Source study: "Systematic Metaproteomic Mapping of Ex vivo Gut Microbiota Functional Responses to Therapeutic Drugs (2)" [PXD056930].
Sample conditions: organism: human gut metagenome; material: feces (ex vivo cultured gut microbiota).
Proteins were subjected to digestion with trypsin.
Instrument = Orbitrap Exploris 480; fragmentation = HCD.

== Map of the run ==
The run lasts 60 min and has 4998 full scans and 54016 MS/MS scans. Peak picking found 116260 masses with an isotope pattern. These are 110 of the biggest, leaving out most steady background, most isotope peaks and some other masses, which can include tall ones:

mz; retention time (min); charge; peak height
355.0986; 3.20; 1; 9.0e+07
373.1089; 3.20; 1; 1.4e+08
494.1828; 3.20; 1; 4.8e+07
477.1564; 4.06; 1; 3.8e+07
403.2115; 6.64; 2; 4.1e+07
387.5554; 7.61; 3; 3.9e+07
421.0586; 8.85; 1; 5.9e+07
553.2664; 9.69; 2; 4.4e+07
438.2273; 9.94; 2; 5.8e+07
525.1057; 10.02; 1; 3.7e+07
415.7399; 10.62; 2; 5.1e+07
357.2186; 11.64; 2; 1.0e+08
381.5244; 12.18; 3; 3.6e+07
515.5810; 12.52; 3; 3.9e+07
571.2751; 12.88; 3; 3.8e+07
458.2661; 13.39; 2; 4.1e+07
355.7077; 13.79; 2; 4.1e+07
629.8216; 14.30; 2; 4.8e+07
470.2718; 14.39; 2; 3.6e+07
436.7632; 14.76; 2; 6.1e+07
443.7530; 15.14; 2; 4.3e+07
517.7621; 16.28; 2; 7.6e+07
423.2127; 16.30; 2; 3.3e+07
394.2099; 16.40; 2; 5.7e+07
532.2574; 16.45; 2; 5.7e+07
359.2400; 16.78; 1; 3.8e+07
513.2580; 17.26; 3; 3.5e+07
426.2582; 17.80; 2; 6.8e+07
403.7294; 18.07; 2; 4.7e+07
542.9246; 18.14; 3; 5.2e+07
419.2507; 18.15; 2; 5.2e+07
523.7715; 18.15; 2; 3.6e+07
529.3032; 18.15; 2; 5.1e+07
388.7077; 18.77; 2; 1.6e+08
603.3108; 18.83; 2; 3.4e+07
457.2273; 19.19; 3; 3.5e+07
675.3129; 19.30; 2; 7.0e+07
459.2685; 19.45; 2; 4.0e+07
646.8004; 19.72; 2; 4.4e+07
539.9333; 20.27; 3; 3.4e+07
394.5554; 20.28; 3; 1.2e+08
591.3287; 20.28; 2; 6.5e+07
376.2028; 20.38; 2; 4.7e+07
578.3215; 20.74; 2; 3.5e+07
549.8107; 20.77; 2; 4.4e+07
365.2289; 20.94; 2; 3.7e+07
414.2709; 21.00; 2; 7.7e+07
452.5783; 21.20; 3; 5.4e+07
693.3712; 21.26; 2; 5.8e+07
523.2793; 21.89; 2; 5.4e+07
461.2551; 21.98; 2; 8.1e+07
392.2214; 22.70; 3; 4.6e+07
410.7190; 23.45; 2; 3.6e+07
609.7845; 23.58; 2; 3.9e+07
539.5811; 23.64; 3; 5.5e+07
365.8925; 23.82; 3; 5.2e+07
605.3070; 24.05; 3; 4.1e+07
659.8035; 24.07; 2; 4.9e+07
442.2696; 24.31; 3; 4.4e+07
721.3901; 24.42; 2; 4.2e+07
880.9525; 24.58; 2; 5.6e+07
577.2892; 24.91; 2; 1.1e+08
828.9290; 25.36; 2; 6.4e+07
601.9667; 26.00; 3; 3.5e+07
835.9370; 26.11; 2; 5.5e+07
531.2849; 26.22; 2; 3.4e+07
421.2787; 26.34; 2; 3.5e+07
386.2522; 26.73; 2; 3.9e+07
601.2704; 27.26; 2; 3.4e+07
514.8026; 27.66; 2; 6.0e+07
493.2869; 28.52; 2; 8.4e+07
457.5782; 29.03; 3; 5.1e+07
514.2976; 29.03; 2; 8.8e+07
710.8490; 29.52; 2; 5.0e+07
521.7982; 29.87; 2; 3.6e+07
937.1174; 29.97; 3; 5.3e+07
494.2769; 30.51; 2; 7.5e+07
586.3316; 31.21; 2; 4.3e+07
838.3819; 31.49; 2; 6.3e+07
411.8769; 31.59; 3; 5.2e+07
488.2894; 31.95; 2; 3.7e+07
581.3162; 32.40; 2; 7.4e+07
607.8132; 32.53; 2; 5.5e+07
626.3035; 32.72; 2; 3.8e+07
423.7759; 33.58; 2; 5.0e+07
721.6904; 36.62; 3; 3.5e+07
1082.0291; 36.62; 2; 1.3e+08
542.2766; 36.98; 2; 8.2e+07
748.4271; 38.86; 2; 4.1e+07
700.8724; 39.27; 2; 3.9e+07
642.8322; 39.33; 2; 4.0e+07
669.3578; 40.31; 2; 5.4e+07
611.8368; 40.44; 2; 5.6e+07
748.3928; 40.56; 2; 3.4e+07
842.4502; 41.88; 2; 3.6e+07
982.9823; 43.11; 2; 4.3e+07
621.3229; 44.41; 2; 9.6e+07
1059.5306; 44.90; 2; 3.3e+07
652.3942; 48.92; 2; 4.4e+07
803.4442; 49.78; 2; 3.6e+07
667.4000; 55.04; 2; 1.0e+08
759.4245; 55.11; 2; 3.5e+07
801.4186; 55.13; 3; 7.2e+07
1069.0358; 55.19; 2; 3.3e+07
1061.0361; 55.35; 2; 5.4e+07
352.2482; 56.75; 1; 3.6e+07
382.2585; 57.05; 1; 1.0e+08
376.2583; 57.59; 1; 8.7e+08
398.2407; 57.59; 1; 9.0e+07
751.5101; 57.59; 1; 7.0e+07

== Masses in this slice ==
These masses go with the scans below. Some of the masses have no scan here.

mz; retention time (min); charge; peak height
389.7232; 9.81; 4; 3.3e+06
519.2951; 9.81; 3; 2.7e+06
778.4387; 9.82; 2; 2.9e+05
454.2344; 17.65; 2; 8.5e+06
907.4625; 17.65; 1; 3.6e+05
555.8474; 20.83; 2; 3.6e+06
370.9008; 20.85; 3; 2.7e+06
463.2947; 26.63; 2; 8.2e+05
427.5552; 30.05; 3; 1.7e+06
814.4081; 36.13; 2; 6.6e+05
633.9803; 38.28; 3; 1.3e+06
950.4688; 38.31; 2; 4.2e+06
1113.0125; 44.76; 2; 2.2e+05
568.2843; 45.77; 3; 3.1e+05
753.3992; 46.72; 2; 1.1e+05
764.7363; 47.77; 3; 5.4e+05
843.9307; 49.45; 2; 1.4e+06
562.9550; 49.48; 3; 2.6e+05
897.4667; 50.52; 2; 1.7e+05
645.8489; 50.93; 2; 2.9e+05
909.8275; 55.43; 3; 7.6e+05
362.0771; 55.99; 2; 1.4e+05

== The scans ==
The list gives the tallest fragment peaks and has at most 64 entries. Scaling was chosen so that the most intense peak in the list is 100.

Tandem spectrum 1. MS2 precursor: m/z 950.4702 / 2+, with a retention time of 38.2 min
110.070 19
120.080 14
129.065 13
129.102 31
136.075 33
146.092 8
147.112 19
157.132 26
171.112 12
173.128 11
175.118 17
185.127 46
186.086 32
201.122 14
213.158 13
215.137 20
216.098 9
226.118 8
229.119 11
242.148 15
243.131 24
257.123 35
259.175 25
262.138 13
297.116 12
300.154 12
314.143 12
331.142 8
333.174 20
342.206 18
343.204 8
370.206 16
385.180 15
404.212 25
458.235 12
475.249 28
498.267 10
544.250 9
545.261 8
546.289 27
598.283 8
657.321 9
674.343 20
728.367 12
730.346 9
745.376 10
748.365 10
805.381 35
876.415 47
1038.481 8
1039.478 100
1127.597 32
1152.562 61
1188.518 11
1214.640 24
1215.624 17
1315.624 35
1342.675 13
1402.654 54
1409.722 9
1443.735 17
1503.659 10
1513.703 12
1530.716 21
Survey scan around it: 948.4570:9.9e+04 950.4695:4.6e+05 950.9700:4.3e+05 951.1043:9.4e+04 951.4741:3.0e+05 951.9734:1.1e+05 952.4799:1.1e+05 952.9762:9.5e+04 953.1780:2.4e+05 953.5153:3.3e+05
Peptide matches:
* IAGQQSYIYAMQAAAADK | 99%
Explained peaks:
129.065	int AG
129.102	y1-H2O
136.075	immonium Y
147.112	y1
157.132	a2
185.127	b2
186.086	int GQ
216.098	int QS
242.148	b3
257.123	int QQ
262.138	y2
314.143	int GQQ
331.142	int AMQ
333.174	y3
370.206	b4
385.180	int AGQQ
404.212	y4
475.249	y5
498.267	b5
546.289	y6
657.321	y7-NH3
674.343	y7
730.346	b7-H2O
748.365	b7
805.381	y8
876.415	y9
1039.478	y10
1152.562	y11
1315.624	y12
1402.654	y13
1513.703	y14-NH3
1530.716	y14

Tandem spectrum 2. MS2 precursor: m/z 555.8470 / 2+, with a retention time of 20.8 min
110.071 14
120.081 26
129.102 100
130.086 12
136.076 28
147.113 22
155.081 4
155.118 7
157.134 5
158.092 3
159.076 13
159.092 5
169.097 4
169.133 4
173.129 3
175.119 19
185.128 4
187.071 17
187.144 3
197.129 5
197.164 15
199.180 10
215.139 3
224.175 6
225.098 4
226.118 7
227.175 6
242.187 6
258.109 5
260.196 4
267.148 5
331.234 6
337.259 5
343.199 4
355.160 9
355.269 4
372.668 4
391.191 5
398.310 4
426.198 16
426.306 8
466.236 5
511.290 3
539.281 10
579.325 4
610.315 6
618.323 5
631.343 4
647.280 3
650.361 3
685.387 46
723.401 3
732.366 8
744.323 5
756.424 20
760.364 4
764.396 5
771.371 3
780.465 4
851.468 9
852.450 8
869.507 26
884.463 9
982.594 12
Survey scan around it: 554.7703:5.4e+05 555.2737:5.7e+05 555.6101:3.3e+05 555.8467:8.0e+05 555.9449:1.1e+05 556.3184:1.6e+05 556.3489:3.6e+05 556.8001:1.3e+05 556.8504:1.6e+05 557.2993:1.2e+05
Peptide matches:
* KLLAPGAEAIK | 99%
Explained peaks:
129.102	y1-H2O
130.086	y1-NH3
147.113	y1
224.175	b2-H2O
226.118	int APG
242.187	b2
258.109	int GAE
260.196	y2
331.234	y3
337.259	b3-H2O
343.199	y7^2+
355.160	int PGAE
355.269	b3
398.310	a4
426.198	int PGAEA
426.306	b4
539.281	int PGAEAI
685.387	y7
756.424	y8
780.465	b8
869.507	y9
982.594	y10

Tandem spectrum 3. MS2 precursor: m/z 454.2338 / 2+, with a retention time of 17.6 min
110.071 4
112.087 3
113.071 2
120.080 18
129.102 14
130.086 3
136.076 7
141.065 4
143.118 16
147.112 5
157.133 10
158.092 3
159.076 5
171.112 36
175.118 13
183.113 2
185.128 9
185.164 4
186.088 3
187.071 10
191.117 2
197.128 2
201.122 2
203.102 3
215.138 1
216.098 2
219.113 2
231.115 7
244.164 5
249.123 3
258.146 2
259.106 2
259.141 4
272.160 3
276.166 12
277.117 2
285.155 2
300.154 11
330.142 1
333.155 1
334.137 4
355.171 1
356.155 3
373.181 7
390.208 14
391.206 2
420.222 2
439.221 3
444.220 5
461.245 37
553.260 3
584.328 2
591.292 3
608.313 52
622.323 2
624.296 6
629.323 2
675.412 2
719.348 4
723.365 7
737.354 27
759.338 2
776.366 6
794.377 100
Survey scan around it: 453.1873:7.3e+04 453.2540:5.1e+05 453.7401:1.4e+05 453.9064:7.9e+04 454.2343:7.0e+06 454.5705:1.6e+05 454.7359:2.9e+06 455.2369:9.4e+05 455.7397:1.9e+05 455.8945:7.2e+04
Peptide matches:
* LGEFANTR | 99%
Explained peaks:
112.087	immonium R-NH3
120.080	immonium F
143.118	a2
158.092	y1-NH3
159.076	int GE-CO
171.112	b2
175.118	y1
186.088	int AN
187.071	int GE
191.117	int FA-CO
216.098	int NT
219.113	int FA
249.123	int EF-CO
259.106	int EF-H2O
259.141	y2-NH3
272.160	a3
276.166	y2
277.117	int EF
300.154	b3
333.155	int FAN
334.137	int GEF
373.181	y3-NH3
390.208	y3
444.220	y4-NH3
461.245	y4
591.292	y5-NH3
608.313	y5
719.348	y6-H2O
737.354	y6
776.366	y7-H2O
794.377	y7

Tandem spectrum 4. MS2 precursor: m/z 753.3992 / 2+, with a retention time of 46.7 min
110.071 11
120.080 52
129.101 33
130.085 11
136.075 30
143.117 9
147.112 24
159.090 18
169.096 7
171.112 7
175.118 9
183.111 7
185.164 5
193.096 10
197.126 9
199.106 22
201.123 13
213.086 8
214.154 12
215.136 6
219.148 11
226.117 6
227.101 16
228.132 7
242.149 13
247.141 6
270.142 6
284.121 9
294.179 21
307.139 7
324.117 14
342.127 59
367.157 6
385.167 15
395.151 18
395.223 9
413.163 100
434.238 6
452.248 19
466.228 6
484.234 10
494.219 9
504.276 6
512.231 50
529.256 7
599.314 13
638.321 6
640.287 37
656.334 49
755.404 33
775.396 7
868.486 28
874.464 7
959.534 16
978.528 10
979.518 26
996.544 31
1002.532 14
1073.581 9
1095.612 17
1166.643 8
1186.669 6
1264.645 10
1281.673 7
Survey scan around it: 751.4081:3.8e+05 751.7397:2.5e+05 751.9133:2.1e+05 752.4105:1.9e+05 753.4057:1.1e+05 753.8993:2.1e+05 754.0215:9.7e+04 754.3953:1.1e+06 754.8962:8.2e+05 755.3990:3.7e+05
Peptide matches:
* QIYVQVIDDLSGR | 90%
Explained peaks:
136.075	immonium Y
175.118	y1
214.154	a2
242.149	b2
504.276	b4
775.396	y7
874.464	y8
959.534	b8
1002.532	y9
1264.645	y11

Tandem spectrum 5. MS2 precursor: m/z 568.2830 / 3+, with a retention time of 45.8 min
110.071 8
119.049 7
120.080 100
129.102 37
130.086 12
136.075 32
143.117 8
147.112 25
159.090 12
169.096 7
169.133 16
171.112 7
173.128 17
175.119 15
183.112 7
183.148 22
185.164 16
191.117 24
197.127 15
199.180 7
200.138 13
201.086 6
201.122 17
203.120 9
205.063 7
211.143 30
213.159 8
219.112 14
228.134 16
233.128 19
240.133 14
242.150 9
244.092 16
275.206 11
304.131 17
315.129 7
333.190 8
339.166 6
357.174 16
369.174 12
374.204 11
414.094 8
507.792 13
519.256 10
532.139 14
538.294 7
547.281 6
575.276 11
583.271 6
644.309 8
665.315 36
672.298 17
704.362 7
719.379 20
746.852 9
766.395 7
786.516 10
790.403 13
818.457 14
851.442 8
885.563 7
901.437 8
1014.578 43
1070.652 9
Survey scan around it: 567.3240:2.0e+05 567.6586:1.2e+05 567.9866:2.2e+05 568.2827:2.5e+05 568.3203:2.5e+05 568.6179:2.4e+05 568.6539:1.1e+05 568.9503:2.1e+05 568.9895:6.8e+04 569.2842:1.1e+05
Peptide matches:
* M(ox)GVPAAELQASIDAWK | 90%
Explained peaks:
129.102	y1-H2O
130.086	y1-NH3
147.112	y1
159.090	immonium W
205.063	b2
240.133	b3-CH4SO
304.131	b3
333.190	y2
519.256	y4
672.298	b7
790.403	y7
901.437	y8-NH3

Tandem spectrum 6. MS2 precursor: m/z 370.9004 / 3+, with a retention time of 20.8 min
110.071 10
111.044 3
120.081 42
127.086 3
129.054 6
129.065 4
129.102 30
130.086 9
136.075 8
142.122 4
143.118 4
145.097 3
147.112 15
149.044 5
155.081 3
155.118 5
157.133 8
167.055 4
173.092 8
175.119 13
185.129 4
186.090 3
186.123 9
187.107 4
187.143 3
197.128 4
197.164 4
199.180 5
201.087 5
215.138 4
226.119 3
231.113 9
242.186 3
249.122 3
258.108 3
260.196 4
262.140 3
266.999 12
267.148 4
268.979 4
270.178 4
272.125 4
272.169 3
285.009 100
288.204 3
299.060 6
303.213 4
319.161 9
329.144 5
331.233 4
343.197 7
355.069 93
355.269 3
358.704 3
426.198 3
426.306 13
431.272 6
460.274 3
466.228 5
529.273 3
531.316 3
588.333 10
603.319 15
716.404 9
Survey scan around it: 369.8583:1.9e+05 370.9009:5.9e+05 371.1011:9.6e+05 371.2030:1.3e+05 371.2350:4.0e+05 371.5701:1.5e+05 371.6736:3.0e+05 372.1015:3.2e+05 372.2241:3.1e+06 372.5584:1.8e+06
Same neutral mass as scan 2, in a different charge state and at about the same time. The peaks in common include that scan's b2, b3, b4, y1, y2, y3 and y7^2+.
Peptide matches:
* KLLAPGAEAIK | 90%
Explained peaks:
129.102	y1-H2O
130.086	y1-NH3
147.112	y1
242.186	b2
260.196	y2
331.233	y3
343.197	y7^2+
355.269	b3
426.306	b4
460.274	y4
531.316	y5
588.333	y6

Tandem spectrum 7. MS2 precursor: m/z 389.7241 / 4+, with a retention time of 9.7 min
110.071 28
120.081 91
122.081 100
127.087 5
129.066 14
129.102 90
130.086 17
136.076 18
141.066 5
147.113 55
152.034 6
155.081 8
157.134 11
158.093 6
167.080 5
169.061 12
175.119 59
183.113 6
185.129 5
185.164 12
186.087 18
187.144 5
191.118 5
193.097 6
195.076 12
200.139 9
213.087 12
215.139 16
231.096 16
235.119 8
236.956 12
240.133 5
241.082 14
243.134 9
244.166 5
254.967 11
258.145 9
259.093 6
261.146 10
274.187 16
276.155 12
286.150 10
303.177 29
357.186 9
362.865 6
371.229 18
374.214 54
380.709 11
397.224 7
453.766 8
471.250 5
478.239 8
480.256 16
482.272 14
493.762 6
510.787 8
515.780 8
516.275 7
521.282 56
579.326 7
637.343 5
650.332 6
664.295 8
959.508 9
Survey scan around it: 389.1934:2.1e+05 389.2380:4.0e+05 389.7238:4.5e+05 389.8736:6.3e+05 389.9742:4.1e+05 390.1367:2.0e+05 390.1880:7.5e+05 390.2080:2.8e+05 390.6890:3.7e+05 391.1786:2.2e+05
Peptide matches:
* GQVLAKPGSVHPHKT | 50%
Explained peaks:
110.071	immonium H
158.093	a2
169.061	b2-NH3
186.087	b2
471.250	y9-H2O^2+
480.256	y9^2+
482.272	y4
959.508	y9

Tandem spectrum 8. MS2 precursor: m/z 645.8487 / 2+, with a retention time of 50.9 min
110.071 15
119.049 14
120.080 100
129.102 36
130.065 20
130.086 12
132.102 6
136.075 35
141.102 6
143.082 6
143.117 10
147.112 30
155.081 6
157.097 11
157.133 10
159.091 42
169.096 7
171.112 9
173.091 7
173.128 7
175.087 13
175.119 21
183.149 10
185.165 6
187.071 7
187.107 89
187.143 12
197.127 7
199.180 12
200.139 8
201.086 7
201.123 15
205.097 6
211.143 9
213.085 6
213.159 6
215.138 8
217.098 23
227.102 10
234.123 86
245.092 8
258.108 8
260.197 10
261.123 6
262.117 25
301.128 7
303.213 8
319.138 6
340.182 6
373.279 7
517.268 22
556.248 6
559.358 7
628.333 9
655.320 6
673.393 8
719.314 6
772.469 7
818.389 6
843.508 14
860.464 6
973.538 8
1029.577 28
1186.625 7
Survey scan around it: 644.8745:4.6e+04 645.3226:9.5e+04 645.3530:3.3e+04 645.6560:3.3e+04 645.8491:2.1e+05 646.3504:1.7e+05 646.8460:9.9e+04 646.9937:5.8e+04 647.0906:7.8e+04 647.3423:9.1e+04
Peptide matches:
* NFGEAVNWLLK | 99%
Explained peaks:
120.080	immonium F
129.102	y1-H2O
130.086	y1-NH3
143.117	int AV-CO
147.112	y1
159.091	immonium W
171.112	int AV
173.091	int EA-CO
187.071	int GE
201.086	int EA
205.097	int FG
234.123	a2
245.092	b2-NH3
258.108	int GEA
260.197	y2
262.117	b2
301.128	b3-H2O
319.138	b3
373.279	y3
559.358	y4
673.393	y5
772.469	y6
843.508	y7
1029.577	y9

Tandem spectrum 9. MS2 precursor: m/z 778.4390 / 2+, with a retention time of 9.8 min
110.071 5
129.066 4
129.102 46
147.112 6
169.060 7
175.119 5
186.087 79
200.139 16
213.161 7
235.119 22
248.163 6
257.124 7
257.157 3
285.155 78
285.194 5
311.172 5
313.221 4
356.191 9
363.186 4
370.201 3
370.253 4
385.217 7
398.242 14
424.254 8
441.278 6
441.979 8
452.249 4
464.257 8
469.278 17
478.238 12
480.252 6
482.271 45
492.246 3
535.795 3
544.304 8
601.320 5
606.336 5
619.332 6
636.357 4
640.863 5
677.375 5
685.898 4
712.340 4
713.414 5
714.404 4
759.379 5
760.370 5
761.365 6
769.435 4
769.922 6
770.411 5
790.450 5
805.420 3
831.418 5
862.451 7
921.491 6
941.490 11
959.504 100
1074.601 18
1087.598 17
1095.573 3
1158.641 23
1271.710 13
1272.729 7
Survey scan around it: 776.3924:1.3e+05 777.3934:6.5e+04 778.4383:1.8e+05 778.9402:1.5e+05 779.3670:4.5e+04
Peptide matches:
* GQVLAKPGSVHPHKT | 99%
Explained peaks:
110.071	immonium H
169.060	b2-NH3
186.087	b2
200.139	int AK
213.161	int VL
235.119	int HP
248.163	y2
257.157	a3
285.155	b3
313.221	int LAK
385.217	y3
398.242	b4
441.278	a5
452.249	b5-NH3
464.257	y4-H2O
469.278	b5
478.238	int PGSVH
480.252	y9^2+
482.271	y4
535.795	y10-NH3^2+
544.304	y10^2+
601.320	y5-H2O
619.332	y5
636.357	y12^2+
677.375	y13-NH3^2+
685.898	y13^2+
769.435	precursor-H2O^2+
769.922	precursor-NH3^2+
805.420	y7
862.451	y8
941.490	y9-H2O
959.504	y9
1074.601	b11
1087.598	y10
1158.641	y11
1271.710	y12

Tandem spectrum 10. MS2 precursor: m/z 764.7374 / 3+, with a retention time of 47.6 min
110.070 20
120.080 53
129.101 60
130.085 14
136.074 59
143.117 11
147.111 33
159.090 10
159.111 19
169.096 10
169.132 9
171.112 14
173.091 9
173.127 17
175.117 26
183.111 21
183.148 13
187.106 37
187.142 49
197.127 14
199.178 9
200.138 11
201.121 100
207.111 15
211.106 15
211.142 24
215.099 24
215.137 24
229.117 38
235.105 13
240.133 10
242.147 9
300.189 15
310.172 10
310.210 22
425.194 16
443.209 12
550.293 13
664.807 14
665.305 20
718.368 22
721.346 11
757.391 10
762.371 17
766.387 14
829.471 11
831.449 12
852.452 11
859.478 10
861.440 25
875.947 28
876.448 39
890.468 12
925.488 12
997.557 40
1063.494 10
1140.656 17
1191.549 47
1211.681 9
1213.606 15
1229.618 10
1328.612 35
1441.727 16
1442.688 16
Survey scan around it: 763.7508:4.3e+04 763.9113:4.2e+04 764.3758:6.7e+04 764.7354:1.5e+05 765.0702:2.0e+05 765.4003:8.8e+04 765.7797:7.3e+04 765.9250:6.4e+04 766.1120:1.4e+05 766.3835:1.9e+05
Peptide matches:
* EVVDVPLVLHGASDVPDEFVR | 99%
Explained peaks:
110.070	immonium H
120.080	immonium F
175.117	y1
201.121	a2
211.106	b2-H2O
229.117	b2
300.189	a3
310.172	b3-H2O
310.210	int VPL
425.194	b4-H2O
443.209	b4
550.293	y4
664.807	y12^2+
665.305	y12^2+ isotope
721.346	y13^2+
762.371	y6
861.440	y7
875.947	y16^2+
876.448	y16^2+ isotope
925.488	y17^2+
1063.494	y9
1191.549	y11
1211.681	b12-H2O
1328.612	y12

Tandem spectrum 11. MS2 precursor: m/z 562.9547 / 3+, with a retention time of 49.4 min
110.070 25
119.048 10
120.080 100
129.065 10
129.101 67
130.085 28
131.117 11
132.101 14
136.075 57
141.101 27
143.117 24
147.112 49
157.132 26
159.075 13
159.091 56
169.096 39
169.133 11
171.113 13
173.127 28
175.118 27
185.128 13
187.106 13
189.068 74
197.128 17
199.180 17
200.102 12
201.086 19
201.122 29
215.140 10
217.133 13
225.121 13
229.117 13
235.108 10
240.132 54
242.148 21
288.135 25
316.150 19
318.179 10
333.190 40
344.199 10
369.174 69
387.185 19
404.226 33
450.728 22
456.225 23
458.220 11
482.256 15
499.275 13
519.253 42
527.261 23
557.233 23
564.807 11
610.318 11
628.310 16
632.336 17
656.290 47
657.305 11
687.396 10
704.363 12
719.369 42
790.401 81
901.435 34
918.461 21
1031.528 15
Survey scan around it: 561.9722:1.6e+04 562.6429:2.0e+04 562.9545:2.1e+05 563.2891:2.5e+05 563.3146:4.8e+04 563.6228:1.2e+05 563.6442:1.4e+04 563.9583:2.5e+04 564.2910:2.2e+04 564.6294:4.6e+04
Compared with scan 5, the neutral mass is about 15.98 Da lighter. Recurring here: scan 5's y1, y2, y4 and y7.
Peptide matches:
* MGVPAAELQASIDAWK | 99%
Explained peaks:
129.101	y1-H2O
130.085	y1-NH3
147.112	y1
159.091	immonium W
189.068	b2
240.132	int PAA
288.135	b3
316.150	int SID
333.190	y2
369.174	int PAAE
387.185	int ASID
404.226	y3
450.728	y8-H2O^2+
456.225	b5
482.256	int PAAEL
519.253	y4
527.261	b6
610.318	int PAAELQ
632.336	y5
719.369	y6
790.401	y7
901.435	y8-NH3
918.461	y8

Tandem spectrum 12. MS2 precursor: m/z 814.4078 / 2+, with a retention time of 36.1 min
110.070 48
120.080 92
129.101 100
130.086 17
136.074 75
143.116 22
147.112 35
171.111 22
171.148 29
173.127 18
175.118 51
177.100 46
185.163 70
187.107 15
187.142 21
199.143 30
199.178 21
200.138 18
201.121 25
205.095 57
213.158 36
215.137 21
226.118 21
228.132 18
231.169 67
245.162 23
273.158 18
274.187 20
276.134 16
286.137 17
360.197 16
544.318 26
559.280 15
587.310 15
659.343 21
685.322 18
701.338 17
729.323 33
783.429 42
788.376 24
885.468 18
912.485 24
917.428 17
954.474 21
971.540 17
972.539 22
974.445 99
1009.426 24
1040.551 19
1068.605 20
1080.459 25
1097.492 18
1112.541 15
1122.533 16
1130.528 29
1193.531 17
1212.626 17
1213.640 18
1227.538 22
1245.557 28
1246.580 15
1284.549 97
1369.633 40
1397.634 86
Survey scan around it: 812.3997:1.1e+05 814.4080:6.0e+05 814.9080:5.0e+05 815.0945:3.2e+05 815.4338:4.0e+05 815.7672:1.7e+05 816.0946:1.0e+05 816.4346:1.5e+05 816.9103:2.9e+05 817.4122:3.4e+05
Peptide matches:
* GFATTNHPGATGDGLVL | 85%
Explained peaks:
110.070	immonium H
120.080	immonium F
177.100	a2
205.095	b2
213.158	y2-H2O
226.118	int PGA
231.169	y2
276.134	b3
286.137	int DGL
729.323	b7
1227.538	b13
1284.549	b14
1369.633	a15
1397.634	b15

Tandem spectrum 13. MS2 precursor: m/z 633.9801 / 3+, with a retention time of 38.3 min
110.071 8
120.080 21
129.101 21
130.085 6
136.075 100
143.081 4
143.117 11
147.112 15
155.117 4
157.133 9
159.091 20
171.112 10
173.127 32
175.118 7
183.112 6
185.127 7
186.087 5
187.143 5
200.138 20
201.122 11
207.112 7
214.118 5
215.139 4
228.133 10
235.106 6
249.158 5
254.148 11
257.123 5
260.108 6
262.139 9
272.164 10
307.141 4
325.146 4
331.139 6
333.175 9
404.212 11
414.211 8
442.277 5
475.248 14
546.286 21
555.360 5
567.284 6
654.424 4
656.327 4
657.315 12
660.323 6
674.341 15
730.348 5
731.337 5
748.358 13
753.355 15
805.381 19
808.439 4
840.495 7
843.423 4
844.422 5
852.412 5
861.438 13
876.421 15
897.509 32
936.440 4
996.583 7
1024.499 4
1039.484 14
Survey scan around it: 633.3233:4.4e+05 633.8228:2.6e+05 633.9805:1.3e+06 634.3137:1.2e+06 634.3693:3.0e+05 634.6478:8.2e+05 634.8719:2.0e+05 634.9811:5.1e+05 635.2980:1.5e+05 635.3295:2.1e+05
The same neutral mass as scan 1, in a different charge state and at about the same time. The peaks in common include that scan's y3, y4, y5, y6, y7, y8, y9 and y10.
Peptide matches:
* IAGQQSYIYAMQAAAADK | 99%
Explained peaks:
129.101	y1-H2O
130.085	y1-NH3
136.075	immonium Y
143.081	int AA
147.112	y1
157.133	a2
185.127	b2
186.087	int GQ
207.112	int YA-CO
214.118	int AAA
235.106	int YA
257.123	int QQ
262.139	y2
331.139	int AMQ
333.175	y3
404.212	y4
475.248	y5
546.286	y6
567.284	b6-H2O
656.327	y7-H2O
657.315	y7-NH3
674.341	y7
730.348	b7-H2O
731.337	b7-NH3
748.358	b7
805.381	y8
843.423	b8-H2O
844.422	b8-NH3
861.438	b8
876.421	y9
1024.499	b9
1039.484	y10

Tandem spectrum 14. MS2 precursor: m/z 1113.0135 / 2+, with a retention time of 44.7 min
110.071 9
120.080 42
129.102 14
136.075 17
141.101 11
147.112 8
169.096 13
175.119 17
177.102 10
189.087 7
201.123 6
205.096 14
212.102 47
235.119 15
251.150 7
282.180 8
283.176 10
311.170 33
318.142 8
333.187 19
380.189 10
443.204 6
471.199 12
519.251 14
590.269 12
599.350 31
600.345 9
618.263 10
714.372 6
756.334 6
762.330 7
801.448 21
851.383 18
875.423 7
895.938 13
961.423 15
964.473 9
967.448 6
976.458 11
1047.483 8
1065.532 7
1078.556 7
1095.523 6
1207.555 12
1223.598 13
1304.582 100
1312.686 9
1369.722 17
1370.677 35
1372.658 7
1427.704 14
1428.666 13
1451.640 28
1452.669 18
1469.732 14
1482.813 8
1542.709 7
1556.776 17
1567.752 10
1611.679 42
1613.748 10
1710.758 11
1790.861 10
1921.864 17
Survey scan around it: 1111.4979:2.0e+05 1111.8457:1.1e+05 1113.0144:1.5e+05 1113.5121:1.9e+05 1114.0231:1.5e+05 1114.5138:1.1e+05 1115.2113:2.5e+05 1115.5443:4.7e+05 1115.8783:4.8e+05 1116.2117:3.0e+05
Peptide matches:
* GFVPNVC(cam)FPC(cam)ATLQDADTGR | 99%
Explained peaks:
120.080	immonium F
175.119	y1
177.102	a2
205.096	b2
311.170	int VPN
333.187	y3
471.199	int PNVC(cam)
519.251	y5
618.263	int PNVC(cam)F
762.330	y7
875.423	y8
961.423	y17^2+
976.458	y9
1207.555	y11
1304.582	y12
1451.640	y13
1611.679	y14
1710.758	y15
1921.864	y17

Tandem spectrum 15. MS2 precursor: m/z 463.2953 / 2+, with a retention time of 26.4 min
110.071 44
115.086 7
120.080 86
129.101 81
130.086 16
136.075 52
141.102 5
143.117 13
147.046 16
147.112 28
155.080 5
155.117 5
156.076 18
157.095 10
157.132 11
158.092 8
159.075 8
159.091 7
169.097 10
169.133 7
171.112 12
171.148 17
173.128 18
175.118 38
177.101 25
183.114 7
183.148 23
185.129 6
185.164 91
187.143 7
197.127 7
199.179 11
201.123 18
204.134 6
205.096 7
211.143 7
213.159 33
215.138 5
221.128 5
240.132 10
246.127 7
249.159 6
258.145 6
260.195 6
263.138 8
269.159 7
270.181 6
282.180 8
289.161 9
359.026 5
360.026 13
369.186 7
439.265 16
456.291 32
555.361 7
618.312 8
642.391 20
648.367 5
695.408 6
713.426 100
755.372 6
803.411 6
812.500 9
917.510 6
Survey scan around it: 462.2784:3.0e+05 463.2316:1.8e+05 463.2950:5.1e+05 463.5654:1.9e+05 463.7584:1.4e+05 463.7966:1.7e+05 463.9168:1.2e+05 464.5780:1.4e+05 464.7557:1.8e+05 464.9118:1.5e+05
Peptide matches:
* LVASVPAIR | 99%
Explained peaks:
158.092	y1-NH3
175.118	y1
185.164	a2
213.159	b2
240.132	int VAS-H2O
258.145	int VAS
282.180	int PAI
439.265	y4-NH3
456.291	y4
555.361	y5
642.391	y6
695.408	y7-H2O
713.426	y7
812.500	y8

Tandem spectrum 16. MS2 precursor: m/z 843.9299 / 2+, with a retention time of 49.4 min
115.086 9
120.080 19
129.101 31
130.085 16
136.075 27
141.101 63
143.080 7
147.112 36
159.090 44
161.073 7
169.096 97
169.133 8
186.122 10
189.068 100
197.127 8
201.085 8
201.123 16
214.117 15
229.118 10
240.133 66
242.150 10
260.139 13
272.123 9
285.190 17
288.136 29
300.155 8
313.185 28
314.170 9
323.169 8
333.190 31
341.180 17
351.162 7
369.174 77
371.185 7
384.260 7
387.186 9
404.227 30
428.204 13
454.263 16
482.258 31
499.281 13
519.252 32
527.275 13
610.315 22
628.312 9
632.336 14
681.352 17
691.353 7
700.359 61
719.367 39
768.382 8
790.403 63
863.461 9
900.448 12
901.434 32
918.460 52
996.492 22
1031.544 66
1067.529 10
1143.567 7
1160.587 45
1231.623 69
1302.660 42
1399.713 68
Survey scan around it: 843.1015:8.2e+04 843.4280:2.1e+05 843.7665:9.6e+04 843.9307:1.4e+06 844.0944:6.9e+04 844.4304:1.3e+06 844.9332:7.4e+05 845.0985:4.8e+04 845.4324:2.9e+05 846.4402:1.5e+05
The same neutral mass as scan 11, at another charge and at about the same time. Shared peaks include scan 11's y1, y2, y3, y4, y5, y6, y7 and y8.
Peptide matches:
* MGVPAAELQASIDAWK | 99%
Explained peaks:
115.086	int AA-CO
129.101	y1-H2O
130.085	y1-NH3
141.101	int PA-CO
143.080	int AA
147.112	y1
159.090	immonium W
161.073	a2
169.096	int PA
169.133	int VP-CO
189.068	b2
197.127	int VP
201.085	int AE
201.123	int SI
229.118	int ID
240.133	int PAA
242.150	int LQ
260.139	a3
272.123	int AAE
288.136	b3
300.155	int IDA
313.185	int LQA
314.170	int AEL
333.190	y2
369.174	int PAAE
387.186	int ASID
404.227	y3
482.258	int PAAEL
519.252	y4
610.315	int PAAELQ
632.336	y5
691.353	y13-H2O^2+
700.359	y13^2+
719.367	y6
790.403	y7
900.448	y8-H2O
901.434	y8-NH3
918.460	y8
1031.544	y9
1143.567	y10-NH3
1160.587	y10
1231.623	y11
1302.660	y12
1399.713	y13

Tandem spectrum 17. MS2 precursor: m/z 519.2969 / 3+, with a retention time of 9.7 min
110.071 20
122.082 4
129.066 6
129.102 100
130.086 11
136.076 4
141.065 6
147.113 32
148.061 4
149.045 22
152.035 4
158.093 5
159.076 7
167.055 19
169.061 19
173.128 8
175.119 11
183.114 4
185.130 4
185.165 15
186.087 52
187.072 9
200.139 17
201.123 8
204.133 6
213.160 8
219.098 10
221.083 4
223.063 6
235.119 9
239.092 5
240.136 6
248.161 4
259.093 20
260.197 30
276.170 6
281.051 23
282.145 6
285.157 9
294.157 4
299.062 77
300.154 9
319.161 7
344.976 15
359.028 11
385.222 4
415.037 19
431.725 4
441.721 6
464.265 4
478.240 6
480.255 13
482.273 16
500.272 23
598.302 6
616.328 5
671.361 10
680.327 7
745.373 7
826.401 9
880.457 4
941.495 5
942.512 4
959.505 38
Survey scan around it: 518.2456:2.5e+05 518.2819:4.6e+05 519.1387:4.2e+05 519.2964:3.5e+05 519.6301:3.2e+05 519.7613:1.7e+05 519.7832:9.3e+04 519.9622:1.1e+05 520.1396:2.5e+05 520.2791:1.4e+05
The same neutral mass as scan 9, in a different charge state and at about the same time. The peaks in common include that scan's b2, b3, y2, y3, y4, y9 and y9^2+.
Peptide matches:
* GQVLAKPGSVHPHKT | 99%
Explained peaks:
110.071	immonium H
158.093	a2
169.061	b2-NH3
186.087	b2
248.161	y2
285.157	b3
385.222	y3
431.725	y8^2+
464.265	y4-H2O
478.240	int PGSVH
480.255	y9^2+
482.273	y4
500.272	int HPHK
941.495	y9-H2O
959.505	y9

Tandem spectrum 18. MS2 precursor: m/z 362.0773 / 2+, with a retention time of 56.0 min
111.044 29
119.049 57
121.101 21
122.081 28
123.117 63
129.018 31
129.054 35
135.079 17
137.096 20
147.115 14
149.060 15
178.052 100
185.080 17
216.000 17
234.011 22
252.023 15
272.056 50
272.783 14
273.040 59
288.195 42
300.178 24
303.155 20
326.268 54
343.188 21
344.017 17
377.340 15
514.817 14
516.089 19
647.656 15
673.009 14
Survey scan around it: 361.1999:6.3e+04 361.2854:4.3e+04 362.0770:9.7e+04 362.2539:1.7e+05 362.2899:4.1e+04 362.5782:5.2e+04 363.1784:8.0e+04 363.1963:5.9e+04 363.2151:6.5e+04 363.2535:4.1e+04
Peptide matches: unassigned

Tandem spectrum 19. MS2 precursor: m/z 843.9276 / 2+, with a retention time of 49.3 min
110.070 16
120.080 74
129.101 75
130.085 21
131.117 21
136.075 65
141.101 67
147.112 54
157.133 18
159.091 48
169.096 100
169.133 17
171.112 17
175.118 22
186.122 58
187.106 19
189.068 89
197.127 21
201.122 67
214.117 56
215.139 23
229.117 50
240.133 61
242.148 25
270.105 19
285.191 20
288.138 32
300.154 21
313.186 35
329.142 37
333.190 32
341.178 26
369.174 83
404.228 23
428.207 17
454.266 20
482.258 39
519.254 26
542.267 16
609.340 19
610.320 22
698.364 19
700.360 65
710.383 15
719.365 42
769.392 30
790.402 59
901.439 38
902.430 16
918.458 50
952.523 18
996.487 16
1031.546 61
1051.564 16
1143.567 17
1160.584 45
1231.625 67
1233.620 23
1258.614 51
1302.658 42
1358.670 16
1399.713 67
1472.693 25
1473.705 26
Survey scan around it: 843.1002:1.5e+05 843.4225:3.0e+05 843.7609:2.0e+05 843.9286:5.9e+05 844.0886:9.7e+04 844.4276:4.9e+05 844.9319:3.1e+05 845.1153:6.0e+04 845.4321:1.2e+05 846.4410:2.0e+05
The same neutral mass as scan 11, at another charge and at about the same time. Recurring here: that scan's b3, y1, y2, y3, y4, y6, y7 and y8.
Peptide matches:
* MGVPAAELQASIDAWK | 99%
Explained peaks:
129.101	y1-H2O
130.085	y1-NH3
147.112	y1
159.091	immonium W
189.068	b2
240.133	int PAA
288.138	b3
300.154	int IDA
313.186	int LQA
333.190	y2
369.174	int PAAE
404.228	y3
482.258	int PAAEL
519.254	y4
610.320	int PAAELQ
700.360	y13^2+
719.365	y6
769.392	b8
790.402	y7
901.439	y8-NH3
918.458	y8
1031.546	y9
1143.567	y10-NH3
1160.584	y10
1231.625	y11
1302.658	y12
1399.713	y13

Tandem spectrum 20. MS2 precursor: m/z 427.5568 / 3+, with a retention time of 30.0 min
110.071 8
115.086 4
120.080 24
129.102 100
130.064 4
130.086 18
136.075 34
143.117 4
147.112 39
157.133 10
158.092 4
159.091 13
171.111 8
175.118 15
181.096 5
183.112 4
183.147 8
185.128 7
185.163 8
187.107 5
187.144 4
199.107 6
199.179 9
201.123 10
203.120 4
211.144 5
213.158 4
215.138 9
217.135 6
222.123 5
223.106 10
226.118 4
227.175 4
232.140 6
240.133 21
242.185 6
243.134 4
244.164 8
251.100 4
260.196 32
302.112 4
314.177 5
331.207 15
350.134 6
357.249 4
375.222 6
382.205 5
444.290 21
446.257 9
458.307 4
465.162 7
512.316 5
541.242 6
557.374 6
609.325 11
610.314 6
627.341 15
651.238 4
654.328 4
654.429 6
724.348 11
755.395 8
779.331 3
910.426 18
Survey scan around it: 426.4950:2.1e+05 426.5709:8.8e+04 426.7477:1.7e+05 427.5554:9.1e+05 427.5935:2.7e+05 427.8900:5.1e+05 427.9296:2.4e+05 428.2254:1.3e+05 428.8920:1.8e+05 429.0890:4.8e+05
Peptide matches:
* IEKWDYADLK | 99%
Explained peaks:
129.102	y1-H2O
130.086	y1-NH3
136.075	immonium Y
147.112	y1
159.091	immonium W
215.138	a2
242.185	y2-H2O
243.134	b2
260.196	y2
350.134	int DYA
375.222	y3
446.257	y4
465.162	int DYAD
609.325	y5
654.328	b5-H2O
724.348	y6
910.426	y7

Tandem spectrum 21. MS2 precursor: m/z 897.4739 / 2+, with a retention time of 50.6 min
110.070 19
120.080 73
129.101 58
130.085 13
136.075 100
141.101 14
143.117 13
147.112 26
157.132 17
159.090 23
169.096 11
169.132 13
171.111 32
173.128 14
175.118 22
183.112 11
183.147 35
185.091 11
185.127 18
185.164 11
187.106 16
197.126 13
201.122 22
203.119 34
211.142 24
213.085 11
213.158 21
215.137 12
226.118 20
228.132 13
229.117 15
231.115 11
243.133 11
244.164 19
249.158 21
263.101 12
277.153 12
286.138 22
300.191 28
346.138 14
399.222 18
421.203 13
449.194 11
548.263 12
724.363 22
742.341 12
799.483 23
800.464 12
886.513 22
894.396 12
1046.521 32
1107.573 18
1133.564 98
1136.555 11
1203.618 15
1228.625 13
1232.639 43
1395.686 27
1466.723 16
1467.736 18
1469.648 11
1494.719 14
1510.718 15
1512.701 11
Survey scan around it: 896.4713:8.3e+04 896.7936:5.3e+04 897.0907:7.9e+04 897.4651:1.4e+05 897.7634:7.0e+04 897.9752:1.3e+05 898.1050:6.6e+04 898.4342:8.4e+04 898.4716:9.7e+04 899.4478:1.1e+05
Peptide matches:
* IGLDYVSC(cam)SPFRVPIA | 90%
Explained peaks:
120.080	immonium F
136.075	immonium Y
143.117	a2
171.111	b2
185.127	y2-H2O
286.138	int GLD
300.191	y3
399.222	b4
799.483	y7
886.513	y8
1133.564	y10
1232.639	y11
1395.686	b12
1494.719	b13
1510.718	y13

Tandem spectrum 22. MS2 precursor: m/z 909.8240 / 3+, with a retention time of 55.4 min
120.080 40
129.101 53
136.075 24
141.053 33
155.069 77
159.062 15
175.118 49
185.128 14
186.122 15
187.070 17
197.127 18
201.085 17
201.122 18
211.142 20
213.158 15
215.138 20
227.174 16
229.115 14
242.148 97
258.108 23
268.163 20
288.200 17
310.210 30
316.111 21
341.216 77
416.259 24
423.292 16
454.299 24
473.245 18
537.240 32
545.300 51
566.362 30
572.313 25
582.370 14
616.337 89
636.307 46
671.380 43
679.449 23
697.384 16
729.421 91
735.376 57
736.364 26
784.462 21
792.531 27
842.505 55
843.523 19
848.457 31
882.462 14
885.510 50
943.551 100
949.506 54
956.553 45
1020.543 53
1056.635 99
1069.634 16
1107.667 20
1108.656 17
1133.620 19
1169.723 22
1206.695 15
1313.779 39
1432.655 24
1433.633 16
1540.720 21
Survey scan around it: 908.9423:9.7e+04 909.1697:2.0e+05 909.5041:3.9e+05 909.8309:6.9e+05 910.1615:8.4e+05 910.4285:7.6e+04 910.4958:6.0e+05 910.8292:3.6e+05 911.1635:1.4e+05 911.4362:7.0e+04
Peptide matches:
* IQVLGADGGADTTGSAGSILTLLAEQLR | 99%
Explained peaks:
175.118	y1
185.128	int LA
187.070	int AD
197.127	int LT-H2O
201.085	int AE
201.122	int SI
213.158	int VL
215.138	int LT
227.174	int IL
242.148	b2
258.108	int EQ
288.200	y2
341.216	b3
416.259	y3
454.299	b4
545.300	y4
616.337	y5
697.384	b7
729.421	y6
842.505	y7
882.462	b10
943.551	y8
1056.635	y9
1169.723	y10
1313.779	y12
1540.720	b18-H2O

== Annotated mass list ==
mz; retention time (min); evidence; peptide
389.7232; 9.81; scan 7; GQVLAKPGSVHPHKT (uncertain)
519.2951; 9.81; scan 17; GQVLAKPGSVHPHKT
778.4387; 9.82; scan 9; GQVLAKPGSVHPHKT
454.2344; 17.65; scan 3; LGEFANTR
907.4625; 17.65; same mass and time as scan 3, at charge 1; LGEFANTR
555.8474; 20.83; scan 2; KLLAPGAEAIK
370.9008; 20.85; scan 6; KLLAPGAEAIK
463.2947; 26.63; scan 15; LVASVPAIR
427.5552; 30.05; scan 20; IEKWDYADLK
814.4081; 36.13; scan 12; GFATTNHPGATGDGLVL
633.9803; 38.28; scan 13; IAGQQSYIYAMQAAAADK
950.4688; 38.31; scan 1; IAGQQSYIYAMQAAAADK
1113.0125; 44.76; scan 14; GFVPNVC(cam)FPC(cam)ATLQDADTGR
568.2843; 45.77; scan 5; M(ox)GVPAAELQASIDAWK
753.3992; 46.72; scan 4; QIYVQVIDDLSGR
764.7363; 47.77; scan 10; EVVDVPLVLHGASDVPDEFVR
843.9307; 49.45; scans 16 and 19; MGVPAAELQASIDAWK
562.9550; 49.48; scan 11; MGVPAAELQASIDAWK
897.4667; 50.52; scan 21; IGLDYVSC(cam)SPFRVPIA
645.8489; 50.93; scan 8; NFGEAVNWLLK
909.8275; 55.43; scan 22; IQVLGADGGADTTGSAGSILTLLAEQLR
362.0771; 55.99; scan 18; not assigned